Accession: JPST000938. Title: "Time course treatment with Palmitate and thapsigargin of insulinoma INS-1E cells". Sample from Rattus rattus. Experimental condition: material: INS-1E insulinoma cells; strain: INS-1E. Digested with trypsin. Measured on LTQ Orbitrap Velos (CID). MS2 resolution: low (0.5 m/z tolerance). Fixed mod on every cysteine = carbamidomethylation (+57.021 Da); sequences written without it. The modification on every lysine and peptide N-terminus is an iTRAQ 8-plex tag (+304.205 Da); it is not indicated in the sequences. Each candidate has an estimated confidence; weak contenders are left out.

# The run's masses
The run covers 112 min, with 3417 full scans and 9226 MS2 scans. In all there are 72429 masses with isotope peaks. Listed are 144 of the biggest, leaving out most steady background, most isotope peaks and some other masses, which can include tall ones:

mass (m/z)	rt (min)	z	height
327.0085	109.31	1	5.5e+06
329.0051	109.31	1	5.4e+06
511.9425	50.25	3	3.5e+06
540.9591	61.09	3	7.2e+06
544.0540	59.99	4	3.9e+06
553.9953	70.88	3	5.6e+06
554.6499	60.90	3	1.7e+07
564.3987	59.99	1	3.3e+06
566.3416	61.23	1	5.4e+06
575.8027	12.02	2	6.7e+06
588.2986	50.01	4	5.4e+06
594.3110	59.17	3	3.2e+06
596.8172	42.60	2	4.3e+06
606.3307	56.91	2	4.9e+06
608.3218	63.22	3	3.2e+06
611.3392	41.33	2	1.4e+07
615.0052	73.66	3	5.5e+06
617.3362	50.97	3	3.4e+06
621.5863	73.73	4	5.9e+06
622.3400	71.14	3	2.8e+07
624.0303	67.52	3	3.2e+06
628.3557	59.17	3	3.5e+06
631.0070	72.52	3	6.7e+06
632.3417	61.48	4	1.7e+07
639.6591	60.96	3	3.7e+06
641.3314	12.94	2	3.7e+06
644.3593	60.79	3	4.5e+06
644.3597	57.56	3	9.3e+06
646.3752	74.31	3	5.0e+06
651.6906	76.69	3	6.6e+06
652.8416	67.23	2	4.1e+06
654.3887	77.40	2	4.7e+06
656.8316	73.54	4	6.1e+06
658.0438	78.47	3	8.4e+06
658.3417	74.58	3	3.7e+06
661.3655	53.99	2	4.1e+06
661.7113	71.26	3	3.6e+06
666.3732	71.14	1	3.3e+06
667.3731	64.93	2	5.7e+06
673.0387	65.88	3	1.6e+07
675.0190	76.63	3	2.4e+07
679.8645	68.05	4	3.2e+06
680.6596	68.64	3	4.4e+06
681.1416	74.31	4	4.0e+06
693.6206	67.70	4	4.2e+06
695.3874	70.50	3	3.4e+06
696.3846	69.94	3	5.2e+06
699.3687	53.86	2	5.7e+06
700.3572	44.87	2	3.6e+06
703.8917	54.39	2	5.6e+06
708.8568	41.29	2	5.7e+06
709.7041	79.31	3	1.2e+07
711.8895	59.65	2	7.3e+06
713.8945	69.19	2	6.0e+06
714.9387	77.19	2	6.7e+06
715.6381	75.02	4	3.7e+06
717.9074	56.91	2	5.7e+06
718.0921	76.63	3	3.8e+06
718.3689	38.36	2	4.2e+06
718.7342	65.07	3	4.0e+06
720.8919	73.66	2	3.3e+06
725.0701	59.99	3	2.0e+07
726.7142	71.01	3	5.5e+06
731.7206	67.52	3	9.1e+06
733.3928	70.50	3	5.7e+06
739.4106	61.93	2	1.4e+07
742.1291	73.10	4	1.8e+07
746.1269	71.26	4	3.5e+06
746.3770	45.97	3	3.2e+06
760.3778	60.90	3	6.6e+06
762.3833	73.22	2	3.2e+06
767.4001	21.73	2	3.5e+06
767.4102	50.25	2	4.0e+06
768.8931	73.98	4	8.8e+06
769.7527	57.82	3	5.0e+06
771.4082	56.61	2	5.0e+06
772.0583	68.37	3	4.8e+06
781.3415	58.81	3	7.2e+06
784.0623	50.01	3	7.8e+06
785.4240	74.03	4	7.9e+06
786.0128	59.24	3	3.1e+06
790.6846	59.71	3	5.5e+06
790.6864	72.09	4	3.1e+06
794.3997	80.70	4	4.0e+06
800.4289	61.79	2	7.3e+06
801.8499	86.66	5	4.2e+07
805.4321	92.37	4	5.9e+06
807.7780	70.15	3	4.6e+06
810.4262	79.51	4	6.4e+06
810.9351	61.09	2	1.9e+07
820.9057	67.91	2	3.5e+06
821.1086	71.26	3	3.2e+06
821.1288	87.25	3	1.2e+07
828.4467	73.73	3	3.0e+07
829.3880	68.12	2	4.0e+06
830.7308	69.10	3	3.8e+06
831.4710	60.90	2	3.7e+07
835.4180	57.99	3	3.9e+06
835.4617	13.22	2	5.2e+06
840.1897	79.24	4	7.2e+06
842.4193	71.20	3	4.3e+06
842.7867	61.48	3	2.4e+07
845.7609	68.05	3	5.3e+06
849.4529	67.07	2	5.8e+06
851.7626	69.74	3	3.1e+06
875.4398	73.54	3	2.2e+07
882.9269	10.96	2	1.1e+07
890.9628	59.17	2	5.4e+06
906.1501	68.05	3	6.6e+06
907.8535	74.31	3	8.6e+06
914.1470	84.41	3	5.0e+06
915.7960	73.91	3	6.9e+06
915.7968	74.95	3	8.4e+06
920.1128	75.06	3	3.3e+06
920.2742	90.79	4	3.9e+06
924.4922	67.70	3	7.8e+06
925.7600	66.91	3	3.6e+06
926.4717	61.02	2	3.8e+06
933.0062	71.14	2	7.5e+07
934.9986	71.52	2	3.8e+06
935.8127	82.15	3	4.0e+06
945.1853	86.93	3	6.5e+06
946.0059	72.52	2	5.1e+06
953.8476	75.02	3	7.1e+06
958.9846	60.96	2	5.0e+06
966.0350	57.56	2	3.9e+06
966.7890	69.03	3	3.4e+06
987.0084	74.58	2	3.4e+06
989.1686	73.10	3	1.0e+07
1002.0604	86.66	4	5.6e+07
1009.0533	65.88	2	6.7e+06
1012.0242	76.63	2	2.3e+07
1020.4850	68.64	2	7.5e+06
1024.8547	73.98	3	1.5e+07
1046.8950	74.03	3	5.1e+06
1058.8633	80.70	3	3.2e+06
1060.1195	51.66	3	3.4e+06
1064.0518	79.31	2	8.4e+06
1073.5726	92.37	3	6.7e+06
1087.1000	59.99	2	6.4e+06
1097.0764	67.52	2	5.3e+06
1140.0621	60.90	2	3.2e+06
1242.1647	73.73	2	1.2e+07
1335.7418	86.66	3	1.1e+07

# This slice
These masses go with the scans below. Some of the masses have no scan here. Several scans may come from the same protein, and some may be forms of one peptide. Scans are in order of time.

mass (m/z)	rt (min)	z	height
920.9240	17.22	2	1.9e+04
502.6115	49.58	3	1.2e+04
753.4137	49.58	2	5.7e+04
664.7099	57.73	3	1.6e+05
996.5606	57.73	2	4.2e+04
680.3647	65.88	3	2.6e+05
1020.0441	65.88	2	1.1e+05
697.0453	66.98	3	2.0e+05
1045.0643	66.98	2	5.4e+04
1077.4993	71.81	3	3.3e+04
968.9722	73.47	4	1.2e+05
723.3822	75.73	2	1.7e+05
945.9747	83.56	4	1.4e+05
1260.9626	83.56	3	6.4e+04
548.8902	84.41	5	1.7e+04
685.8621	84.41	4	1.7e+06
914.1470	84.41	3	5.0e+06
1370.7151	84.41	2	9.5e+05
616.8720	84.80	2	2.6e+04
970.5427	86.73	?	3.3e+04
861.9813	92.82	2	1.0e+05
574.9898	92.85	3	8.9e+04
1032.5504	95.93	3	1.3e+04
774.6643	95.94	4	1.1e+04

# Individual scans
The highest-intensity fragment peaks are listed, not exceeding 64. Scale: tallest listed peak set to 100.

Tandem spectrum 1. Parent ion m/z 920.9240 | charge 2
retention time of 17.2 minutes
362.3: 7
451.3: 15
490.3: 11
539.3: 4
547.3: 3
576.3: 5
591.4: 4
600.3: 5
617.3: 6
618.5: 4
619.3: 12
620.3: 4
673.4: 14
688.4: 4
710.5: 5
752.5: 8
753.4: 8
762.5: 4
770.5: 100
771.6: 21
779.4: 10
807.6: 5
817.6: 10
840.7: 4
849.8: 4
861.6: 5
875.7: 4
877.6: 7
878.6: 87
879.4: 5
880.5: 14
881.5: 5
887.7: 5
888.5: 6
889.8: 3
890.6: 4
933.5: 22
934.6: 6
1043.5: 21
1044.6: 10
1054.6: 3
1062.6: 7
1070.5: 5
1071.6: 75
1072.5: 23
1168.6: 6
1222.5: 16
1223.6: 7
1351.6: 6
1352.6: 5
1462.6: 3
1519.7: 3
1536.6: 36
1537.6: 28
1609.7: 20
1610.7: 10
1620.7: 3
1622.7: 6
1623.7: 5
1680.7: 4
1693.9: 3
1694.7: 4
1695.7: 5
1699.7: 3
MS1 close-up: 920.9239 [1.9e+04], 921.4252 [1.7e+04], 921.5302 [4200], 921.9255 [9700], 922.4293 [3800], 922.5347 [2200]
Ion assignments:
mz,ion
576.3,y5
673.4,y6 +P
770.5,y7 +P
933.5,y8 +Y
1062.6,y9 +E
1222.5,y10 +C
1351.6,y11 +E
362.3,b1 +G
490.3,b2 +Q
619.3,b3 +E
779.4,b4 +C
1071.6,b6 +EY
1168.6,b7 +P
1609.7,b11
752.5,y7-H2O
753.4,y7-NH3
1462.6,y12-NH3
762.5,b4-NH3
1054.6,b6-NH3
591.4,a3
880.5,a5
1043.5,a6
620.3,b3 13C
771.6,y7 13C
934.6,y8 13C
1072.5,b6 13C
1223.6,y10 13C
1352.6,y11 13C
1610.7,b11 13C
Likeliest peptide: GQECEYPPTQDGR (prob. 0.99)

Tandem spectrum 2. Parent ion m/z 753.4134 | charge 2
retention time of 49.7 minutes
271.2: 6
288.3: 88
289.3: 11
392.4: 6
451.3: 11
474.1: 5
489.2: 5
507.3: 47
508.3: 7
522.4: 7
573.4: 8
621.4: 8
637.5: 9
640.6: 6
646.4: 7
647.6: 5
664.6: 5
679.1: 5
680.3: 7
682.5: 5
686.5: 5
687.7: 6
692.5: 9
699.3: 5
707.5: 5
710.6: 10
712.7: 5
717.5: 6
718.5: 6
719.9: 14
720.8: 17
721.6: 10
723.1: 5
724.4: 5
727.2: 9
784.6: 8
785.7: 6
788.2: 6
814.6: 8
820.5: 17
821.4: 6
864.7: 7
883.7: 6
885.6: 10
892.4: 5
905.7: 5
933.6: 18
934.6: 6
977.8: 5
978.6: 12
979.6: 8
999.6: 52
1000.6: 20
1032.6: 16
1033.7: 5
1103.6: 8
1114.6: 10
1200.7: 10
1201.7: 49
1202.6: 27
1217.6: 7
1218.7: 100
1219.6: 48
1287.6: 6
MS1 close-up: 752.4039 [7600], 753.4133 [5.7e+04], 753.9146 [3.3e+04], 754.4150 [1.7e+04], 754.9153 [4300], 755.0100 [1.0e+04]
Ion assignments:
mz,ion
288.3,y2 +IR
573.4,y5 +VAD
686.5,y6 +I
814.6,y7 +Q
885.6,y8 +A
999.6,y9 +N
1114.6,y10 +D
392.4,b1 +S
507.3,b2 +D
621.4,b3 +N
692.5,b4 +A
820.5,b5 +Q
933.6,b6 +I
1032.6,b7 +V
1103.6,b8 +A
1218.7,b9 +D
271.2,y2-NH3
1200.7,b9-H2O
1201.7,b9-NH3
905.7,a6
508.3,b2 13C
821.4,b5 13C
934.6,b6 13C
1000.6,y9 13C
1033.7,b7 13C
1202.6,b9-NH3 13C
1219.6,b9 13C
Likeliest peptide: SDNAQIVADIR (prob. 0.99)

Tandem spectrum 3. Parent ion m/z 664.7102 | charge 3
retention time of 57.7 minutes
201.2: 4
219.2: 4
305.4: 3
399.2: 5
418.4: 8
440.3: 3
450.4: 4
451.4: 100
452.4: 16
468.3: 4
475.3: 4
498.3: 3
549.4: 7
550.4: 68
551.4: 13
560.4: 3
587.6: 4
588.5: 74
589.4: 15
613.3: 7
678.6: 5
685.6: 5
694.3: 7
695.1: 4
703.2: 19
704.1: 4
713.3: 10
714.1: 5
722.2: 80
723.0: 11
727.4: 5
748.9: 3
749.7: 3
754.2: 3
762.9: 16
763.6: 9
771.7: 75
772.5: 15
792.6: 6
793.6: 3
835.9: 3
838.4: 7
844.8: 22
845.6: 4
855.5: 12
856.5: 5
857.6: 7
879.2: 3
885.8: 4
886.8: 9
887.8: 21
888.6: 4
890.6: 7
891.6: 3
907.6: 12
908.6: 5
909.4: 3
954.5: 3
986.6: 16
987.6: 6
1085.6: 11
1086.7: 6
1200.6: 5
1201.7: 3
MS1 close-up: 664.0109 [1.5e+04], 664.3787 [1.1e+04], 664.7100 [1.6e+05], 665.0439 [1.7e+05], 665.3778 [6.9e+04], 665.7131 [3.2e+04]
Ion assignments:
mz,ion
451.4,y1 +K
550.4,y2 +V
678.6,y3 +Q
792.6,y4 +N
907.6,y5 +D
703.2,y10++
418.4,b1 +L
475.3,b2 +G
588.5,b3 +L
685.6,b4 +P
857.6,b6 +GD
986.6,b7 +E
1085.6,b8 +V
1200.6,b9 +D
722.2,b11++ +NQ
771.7,b12++ +V
890.6,y5-NH3
452.4,y1 13C
551.4,y2 13C
589.4,b3 13C
793.6,y4 13C
891.6,y5-NH3 13C
908.6,y5 13C
987.6,b7 13C
1086.7,b8 13C
1201.7,b9 13C
Likeliest peptide: LGLPGDEVDNQVK (prob. 0.99)

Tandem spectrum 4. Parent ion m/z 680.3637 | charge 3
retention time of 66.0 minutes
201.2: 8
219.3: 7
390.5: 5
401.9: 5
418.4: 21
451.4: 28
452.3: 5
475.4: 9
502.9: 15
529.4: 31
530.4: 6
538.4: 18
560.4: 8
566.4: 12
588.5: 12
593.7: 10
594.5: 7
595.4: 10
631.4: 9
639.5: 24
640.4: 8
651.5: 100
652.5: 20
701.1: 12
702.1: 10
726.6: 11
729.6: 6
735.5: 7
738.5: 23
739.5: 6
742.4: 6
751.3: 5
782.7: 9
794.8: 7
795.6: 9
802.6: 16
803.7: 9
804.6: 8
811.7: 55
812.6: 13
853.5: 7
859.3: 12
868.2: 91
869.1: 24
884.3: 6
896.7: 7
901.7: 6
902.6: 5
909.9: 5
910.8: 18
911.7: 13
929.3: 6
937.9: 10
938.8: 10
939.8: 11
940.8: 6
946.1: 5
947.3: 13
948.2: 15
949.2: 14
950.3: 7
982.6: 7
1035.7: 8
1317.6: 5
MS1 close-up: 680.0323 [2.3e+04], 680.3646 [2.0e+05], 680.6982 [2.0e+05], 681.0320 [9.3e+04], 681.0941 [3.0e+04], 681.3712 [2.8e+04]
Ion assignments:
mz,ion
451.4,y1 +K
538.4,y2 +S
639.5,y3 +T
738.5,y4 +V
853.5,y5 +D
502.9,y6++ +E(+21.98)
726.6,y10++
811.7,y12++ +GI
418.4,b1 +I
475.4,b2 +G
588.5,b3 +I
735.5,b4 +F
1035.7,b7 +GQD
593.7,b8++ +E(+21.98)
651.5,b9++ +D
701.1,b10++ +V
802.6,y12-H2O++
742.4,b11-H2O++
390.5,a1
452.3,y1 13C
640.4,y3 13C
739.5,y4 13C
Likeliest peptide: IGIFGQDEDVTSK with a sodium ion in place of a proton (+21.982 Da); the site is not settled (prob. 0.90)

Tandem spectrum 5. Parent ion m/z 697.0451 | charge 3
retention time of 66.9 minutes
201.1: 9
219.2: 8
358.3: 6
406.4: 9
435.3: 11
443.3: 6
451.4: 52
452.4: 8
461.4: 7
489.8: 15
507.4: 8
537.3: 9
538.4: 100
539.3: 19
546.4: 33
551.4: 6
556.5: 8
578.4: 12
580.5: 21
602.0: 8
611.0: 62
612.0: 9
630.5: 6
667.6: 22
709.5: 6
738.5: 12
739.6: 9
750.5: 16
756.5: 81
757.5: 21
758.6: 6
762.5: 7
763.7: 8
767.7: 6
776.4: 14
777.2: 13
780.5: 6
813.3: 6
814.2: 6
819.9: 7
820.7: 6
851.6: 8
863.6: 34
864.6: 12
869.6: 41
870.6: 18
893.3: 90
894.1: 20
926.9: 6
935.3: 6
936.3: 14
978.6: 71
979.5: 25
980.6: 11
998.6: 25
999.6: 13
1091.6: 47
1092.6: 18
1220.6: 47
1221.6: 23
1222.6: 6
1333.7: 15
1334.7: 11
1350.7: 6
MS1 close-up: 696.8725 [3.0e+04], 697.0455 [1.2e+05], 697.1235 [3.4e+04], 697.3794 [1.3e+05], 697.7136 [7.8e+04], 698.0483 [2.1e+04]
Ion assignments:
mz,ion
451.4,y1 +K
538.4,y2 +S
756.5,y3 +W(+31.99)
869.6,y4 +L
435.3,y4++
998.6,y5 +E
556.5,y6++ +I
406.4,b1 +T
507.4,b2 +T
578.4,b3 +A
750.5,b5 +GD
863.6,b6 +I
978.6,b7 +D
489.8,b7++
1091.6,b8 +I
546.4,b8++
1220.6,b9 +E
611.0,b9++
1333.7,b10 +L
667.6,b10++
776.4,b11++ +W(+31.99)
819.9,b12++ +S
738.5,y3-H2O
851.6,y4-H2O
537.3,b8-H2O++
602.0,b9-H2O++
767.7,b11-H2O++
452.4,y1 13C
539.3,y2 13C
757.5,y3 13C
864.6,b6 13C
870.6,y4 13C
979.5,b7 13C
999.6,y5 13C
1092.6,b8 13C
1221.6,b9 13C
1334.7,b10 13C
Likeliest peptide: TTAGDIDIELW(+31.99)SK (prob. 0.90)

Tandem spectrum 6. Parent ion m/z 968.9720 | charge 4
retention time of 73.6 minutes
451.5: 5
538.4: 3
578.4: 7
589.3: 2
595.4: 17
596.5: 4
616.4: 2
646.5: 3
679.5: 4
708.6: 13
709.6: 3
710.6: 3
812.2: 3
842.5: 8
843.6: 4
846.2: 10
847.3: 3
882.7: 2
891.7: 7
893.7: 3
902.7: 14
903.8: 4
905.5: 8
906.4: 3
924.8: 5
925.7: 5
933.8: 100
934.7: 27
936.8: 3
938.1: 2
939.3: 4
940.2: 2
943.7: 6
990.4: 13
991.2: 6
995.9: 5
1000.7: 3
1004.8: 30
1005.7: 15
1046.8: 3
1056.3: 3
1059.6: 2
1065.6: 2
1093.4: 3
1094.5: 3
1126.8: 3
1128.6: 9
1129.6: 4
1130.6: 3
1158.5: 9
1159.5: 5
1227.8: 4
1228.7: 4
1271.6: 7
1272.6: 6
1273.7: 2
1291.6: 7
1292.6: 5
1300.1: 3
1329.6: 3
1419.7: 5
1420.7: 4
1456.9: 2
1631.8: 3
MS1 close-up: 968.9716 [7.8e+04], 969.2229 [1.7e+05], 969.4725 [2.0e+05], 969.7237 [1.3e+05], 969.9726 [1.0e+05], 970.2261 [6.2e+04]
Ion assignments:
mz,ion
451.5,y1 +K
538.4,y2 +S
595.4,y3 +G
708.6,y4 +L
933.8,y14++
990.4,y15++ +L
1046.8,y16++ +L
1126.8,y17++ +C
1227.8,y19++ +SD
679.5,b3 +CIT
842.5,b4 +Y
1000.7,b6 +TG
1128.6,b7 +Q
1419.7,b9 +YQ
1004.8,b14++
596.5,y3 13C
709.6,y4 13C
843.6,b4 13C
1129.6,b7 13C
1420.7,b9 13C
Likeliest peptide: CITYTGQYQSDCLLPQQFDCEPGVLGSK (prob. 0.99)

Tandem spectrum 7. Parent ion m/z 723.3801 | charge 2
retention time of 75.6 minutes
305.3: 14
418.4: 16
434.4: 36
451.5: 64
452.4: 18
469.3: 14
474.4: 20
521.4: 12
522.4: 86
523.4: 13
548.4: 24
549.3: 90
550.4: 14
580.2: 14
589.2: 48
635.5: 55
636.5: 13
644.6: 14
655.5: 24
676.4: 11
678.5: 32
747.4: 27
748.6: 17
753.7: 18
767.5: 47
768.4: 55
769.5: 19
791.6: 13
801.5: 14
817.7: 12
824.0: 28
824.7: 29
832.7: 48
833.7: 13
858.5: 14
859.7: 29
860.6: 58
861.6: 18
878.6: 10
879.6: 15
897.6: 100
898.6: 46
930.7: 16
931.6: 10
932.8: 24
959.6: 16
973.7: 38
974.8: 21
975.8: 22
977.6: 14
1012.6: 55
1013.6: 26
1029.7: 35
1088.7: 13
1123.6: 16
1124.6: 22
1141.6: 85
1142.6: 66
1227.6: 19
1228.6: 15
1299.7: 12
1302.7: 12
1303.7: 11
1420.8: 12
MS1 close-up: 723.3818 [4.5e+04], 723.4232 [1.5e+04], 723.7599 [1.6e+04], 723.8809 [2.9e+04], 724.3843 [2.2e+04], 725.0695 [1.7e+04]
Ion assignments:
mz,ion
469.3,y3 +FFR
655.5,y5 +SV
768.4,y6 +L
897.6,y7 +E
1012.6,y8 +D
434.4,b1 +E
549.3,b2 +D
678.5,b3 +E
791.6,b4 +L
878.6,b5 +S
977.6,b6 +V
1124.6,b7 +F
959.6,b6-H2O
521.4,a2
550.4,b2 13C
769.5,y6 13C
898.6,y7 13C
1013.6,y8 13C
Likeliest peptide: EDELSVFFR (prob. 0.99)

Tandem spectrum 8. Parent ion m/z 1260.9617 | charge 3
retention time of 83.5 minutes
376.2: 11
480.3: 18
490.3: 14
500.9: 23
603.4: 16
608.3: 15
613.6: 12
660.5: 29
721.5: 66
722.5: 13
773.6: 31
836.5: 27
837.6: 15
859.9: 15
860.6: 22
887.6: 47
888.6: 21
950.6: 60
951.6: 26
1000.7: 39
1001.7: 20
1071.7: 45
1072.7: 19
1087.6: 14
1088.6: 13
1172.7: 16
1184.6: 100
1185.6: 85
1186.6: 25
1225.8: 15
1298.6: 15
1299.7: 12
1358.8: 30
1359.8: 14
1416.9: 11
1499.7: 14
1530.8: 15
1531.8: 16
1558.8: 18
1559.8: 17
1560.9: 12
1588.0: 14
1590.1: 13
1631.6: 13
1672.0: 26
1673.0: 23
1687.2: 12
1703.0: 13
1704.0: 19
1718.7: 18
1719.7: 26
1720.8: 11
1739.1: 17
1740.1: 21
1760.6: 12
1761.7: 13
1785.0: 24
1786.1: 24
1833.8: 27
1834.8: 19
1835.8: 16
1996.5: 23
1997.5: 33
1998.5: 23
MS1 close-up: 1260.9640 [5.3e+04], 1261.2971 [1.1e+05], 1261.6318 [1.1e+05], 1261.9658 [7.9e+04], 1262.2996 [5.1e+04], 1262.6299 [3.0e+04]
Ion assignments:
mz,ion
480.3,y4
608.3,y5 +Q
721.5,y6 +I
836.5,y7 +D
950.6,y8 +N
1087.6,y9 +H
1184.6,y10 +P
1298.6,y11 +N
1631.6,y13 +DW(+31.99)
1718.7,y14 +S
859.9,y14++
1833.8,y15 +D
1590.1,y28++
376.2,b1 +A
490.3,b3 +GG
603.4,b4 +L
660.5,b5 +G
773.6,b6 +I
887.6,b7 +N
1000.7,b8 +L
1071.7,b9 +A
1172.7,b10 +T
1358.8,b12 +AD
1558.8,b14 +TV
1672.0,b15 +I
1785.0,b16 +I
1530.8,b26++
1687.2,b29++ +IQA
1760.6,b30++ +F
1499.7,y12-NH3
1225.8,b11-H2O
722.5,y6 13C
837.6,y7 13C
888.6,b7 13C
951.6,y8 13C
1001.7,b8 13C
1072.7,b9 13C
1185.6,y10 13C
1299.7,y11 13C
1359.8,b12 13C
1559.8,b14 13C
1673.0,b15 13C
1786.1,b16 13C
1834.8,y15 13C
Likeliest peptide: AGGLGINLATADTVIIYDSDW(+31.99)NPHNDIQAFSR (prob. 0.90)

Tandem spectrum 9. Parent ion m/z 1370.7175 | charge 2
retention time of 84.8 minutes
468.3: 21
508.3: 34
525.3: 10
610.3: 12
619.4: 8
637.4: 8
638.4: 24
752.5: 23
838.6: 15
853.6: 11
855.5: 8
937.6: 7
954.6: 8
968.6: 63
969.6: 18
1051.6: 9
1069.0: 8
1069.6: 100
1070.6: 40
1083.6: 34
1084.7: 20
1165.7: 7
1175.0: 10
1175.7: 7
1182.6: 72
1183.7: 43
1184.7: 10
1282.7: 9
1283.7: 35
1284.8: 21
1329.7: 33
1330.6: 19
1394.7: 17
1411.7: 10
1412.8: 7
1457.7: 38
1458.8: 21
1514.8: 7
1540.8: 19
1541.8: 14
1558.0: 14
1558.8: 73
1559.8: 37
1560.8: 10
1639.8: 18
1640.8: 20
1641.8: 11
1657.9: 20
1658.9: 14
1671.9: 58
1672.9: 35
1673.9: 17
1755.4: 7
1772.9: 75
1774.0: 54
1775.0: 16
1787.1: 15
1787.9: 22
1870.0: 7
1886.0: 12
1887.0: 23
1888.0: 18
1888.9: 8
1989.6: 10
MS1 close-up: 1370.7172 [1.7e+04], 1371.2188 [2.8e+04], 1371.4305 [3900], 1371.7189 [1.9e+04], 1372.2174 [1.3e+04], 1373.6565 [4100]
Ion assignments:
mz,ion
508.3,y2 +GK
637.4,y3 +E
855.5,y4 +W(+31.99)
968.6,y5 +L
1083.6,y6 +D
1283.7,y8 +TV
1411.7,y9 +Q
1558.8,y10 +F
1671.9,y11 +I
1787.1,y12 +D
1888.0,y13 +T
468.3,b1 +Y
525.3,b2 +G
638.4,b3 +I
752.5,b4 +N
853.6,b5 +T
954.6,b6 +T
1069.6,b7 +D
1329.7,b9 +IF
1457.7,b10 +Q
1657.9,b12 +TV
1772.9,b13 +D
1886.0,b14 +L
619.4,y3-H2O
1394.7,y9-NH3
1870.0,y13-H2O
937.6,b6-NH3
1051.6,b7-H2O
1639.8,b12-H2O
610.3,a3
1182.6,y7 or b8
1540.8,b11-H2O or y10-H2O
969.6,y5 13C
1070.6,b7 13C
1084.7,y6 13C
1284.8,y8 13C
1330.6,b9 13C
1412.8,y9 13C
1458.8,b10 13C
1559.8,y10 13C
1658.9,b12 13C
1672.9,y11 13C
1774.0,b13 13C
1888.9,y13 13C
Likeliest peptide: YGINTTDIFQTVDLW(+31.99)EGK (prob. 0.90)

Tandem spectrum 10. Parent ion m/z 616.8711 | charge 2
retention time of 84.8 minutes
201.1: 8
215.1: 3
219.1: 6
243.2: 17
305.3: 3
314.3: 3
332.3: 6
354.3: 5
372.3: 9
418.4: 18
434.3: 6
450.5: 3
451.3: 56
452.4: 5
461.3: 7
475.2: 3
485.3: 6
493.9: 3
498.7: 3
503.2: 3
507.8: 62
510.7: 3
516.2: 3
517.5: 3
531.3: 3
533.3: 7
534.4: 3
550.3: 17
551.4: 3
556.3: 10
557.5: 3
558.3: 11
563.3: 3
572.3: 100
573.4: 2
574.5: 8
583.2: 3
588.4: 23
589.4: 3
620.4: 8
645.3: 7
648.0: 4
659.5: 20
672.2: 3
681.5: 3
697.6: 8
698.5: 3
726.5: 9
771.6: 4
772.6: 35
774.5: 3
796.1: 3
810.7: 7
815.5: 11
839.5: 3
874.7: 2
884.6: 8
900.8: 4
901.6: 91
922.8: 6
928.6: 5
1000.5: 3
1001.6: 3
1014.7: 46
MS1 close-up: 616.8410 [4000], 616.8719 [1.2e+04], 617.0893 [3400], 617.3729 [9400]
Ion assignments:
mz,ion
219.1,y2 +EA
332.3,y3 +L
461.3,y4 +E
574.5,y5 +L
645.3,y6 +A
815.5,y8 +GL
418.4,b1 +L
588.4,b3 +GL
659.5,b4 +A
772.6,b5 +L
901.6,b6 +E
1014.7,b7 +L
201.1,y2-H2O
556.3,y5-H2O
557.5,y5-H2O 13C
589.4,b3 13C
Likeliest peptide: LGLALELEA (prob. 0.99)

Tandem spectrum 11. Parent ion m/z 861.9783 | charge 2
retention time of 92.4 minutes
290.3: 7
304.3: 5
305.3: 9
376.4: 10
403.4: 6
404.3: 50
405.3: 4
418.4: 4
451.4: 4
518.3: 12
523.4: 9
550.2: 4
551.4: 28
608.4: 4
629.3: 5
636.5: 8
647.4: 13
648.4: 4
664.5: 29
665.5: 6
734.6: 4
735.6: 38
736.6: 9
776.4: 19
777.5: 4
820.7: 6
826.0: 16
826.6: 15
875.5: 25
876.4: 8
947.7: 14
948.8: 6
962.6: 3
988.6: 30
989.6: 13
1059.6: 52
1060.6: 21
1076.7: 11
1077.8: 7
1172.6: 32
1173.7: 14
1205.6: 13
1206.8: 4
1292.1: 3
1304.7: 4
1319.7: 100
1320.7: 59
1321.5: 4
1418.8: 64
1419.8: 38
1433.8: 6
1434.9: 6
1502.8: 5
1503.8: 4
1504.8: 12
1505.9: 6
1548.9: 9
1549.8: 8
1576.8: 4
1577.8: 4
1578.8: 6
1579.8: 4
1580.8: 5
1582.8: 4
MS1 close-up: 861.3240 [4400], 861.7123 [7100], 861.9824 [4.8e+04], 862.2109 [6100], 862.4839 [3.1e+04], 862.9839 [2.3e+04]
Ion assignments:
mz,ion
290.3,y2 +DR
518.3,y4 +VE
647.4,y5 +E
776.4,y6 +E
875.5,y7 +V
988.6,y8 +L
1059.6,y9 +A
1172.6,y10 +L
1319.7,y11 +F
404.3,b1 +V
551.4,b2 +F
664.5,b3 +L
735.6,b4 +A
947.7,b6 +LV
1076.7,b7 +E
1205.6,b8 +E
1304.7,b9 +V
1433.8,b10 +E
1548.9,b11 +D
629.3,y5-H2O
376.4,a1
523.4,a2
636.5,a3
820.7,a5
405.3,b1 13C
648.4,y5 13C
665.5,b3 13C
736.6,b4 13C
777.5,y6 13C
876.4,y7 13C
948.8,b6 13C
989.6,y8 13C
1060.6,y9 13C
1077.8,b7 13C
1173.7,y10 13C
1206.8,b8 13C
1320.7,y11 13C
1434.9,b10 13C
1549.8,b11 13C
Likeliest peptide: VFLALVEEVEDR (prob. 0.99)

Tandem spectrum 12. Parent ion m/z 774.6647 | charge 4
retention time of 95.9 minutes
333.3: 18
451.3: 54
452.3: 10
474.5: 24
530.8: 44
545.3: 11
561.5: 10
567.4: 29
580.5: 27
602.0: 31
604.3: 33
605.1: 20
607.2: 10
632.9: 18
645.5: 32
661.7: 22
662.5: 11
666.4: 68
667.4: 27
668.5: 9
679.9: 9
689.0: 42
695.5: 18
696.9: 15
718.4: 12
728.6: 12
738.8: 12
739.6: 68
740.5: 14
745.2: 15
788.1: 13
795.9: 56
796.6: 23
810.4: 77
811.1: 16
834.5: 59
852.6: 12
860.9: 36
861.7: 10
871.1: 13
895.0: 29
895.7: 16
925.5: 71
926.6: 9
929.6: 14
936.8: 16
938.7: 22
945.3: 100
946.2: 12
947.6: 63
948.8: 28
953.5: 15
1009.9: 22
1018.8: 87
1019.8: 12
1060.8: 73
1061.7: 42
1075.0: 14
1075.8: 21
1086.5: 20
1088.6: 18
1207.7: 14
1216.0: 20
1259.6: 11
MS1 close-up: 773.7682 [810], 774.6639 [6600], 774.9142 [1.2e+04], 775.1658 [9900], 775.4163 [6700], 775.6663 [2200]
Ion assignments:
mz,ion
451.3,y1 +K
580.5,y2 +E
695.5,y3 +D
810.4,y4 +D
925.5,y5 +D
1088.6,y6 +Y
602.0,y7++ +N
645.5,y8++ +S
689.0,y9++ +S
739.6,y10++ +T
795.9,y11++ +L
852.6,y12++ +L
945.3,y14++ +GQ
1018.8,y15++ +F
1075.0,y16++ +I
1216.0,y19++ +PAL
567.4,b2 +VY
666.4,b3 +V
834.5,b5 +PA
1060.8,b7 +LI
1207.7,b8 +F
860.9,b13++
1086.5,b17++
929.6,b6-H2O
938.7,b15-H2O++
947.6,b6 or b15++
452.3,y1 13C
667.4,b3 13C
926.6,y5 13C
1061.7,b7 13C
Likeliest peptide: VYVPALIFGQLLTSSNYDDDEK (prob. 0.99)

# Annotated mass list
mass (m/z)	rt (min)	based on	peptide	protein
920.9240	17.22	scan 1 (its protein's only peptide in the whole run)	GQECEYPPTQDGR	Metap2 (rests on one peptide)
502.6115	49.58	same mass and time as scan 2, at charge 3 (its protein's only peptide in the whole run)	SDNAQIVADIR	Ighmbp2 (rests on one peptide)
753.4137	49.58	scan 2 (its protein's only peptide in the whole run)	SDNAQIVADIR	Ighmbp2 (rests on one peptide)
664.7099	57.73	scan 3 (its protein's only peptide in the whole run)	LGLPGDEVDNQVK	Prkdc (rests on one peptide)
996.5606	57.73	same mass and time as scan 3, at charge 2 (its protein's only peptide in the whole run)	LGLPGDEVDNQVK	Prkdc (rests on one peptide)
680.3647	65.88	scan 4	IGIFGQDEDVTSK plus a sodium ion in place of a proton (+21.982 Da), site not determined	Atp2a2
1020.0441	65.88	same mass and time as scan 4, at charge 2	IGIFGQDEDVTSK plus a sodium ion in place of a proton (+21.982 Da), site not determined	Atp2a2
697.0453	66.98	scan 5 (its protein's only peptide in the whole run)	TTAGDIDIELW(+31.99)SK	Cwc27 (rests on one peptide)
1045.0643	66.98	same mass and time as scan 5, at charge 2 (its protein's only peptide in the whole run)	TTAGDIDIELW(+31.99)SK	Cwc27 (rests on one peptide)
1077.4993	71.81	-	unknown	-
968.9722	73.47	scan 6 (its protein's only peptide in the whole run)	CITYTGQYQSDCLLPQQFDCEPGVLGSK	Trim26 (rests on one peptide)
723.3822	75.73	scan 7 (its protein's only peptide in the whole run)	EDELSVFFR	Mindy1 (rests on one peptide)
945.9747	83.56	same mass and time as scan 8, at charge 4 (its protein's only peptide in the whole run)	AGGLGINLATADTVIIYDSDW(+31.99)NPHNDIQAFSR	Chd4 (rests on one peptide)
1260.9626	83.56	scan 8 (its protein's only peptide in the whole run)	AGGLGINLATADTVIIYDSDW(+31.99)NPHNDIQAFSR	Chd4 (rests on one peptide)
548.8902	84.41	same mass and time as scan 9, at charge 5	YGINTTDIFQTVDLW(+31.99)EGK	Tagln2
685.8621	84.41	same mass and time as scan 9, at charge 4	YGINTTDIFQTVDLW(+31.99)EGK	Tagln2
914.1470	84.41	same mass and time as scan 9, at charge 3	YGINTTDIFQTVDLW(+31.99)EGK	Tagln2
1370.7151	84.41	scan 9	YGINTTDIFQTVDLW(+31.99)EGK	Tagln2
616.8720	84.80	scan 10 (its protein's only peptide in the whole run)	LGLALELEA	Vdac2 (rests on one peptide)
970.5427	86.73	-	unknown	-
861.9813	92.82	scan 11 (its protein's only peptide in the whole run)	VFLALVEEVEDR	Unc45a (rests on one peptide)
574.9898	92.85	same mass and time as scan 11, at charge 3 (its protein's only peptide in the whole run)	VFLALVEEVEDR	Unc45a (rests on one peptide)
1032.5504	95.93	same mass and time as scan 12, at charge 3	VYVPALIFGQLLTSSNYDDDEK	Top2b
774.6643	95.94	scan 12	VYVPALIFGQLLTSSNYDDDEK	Top2b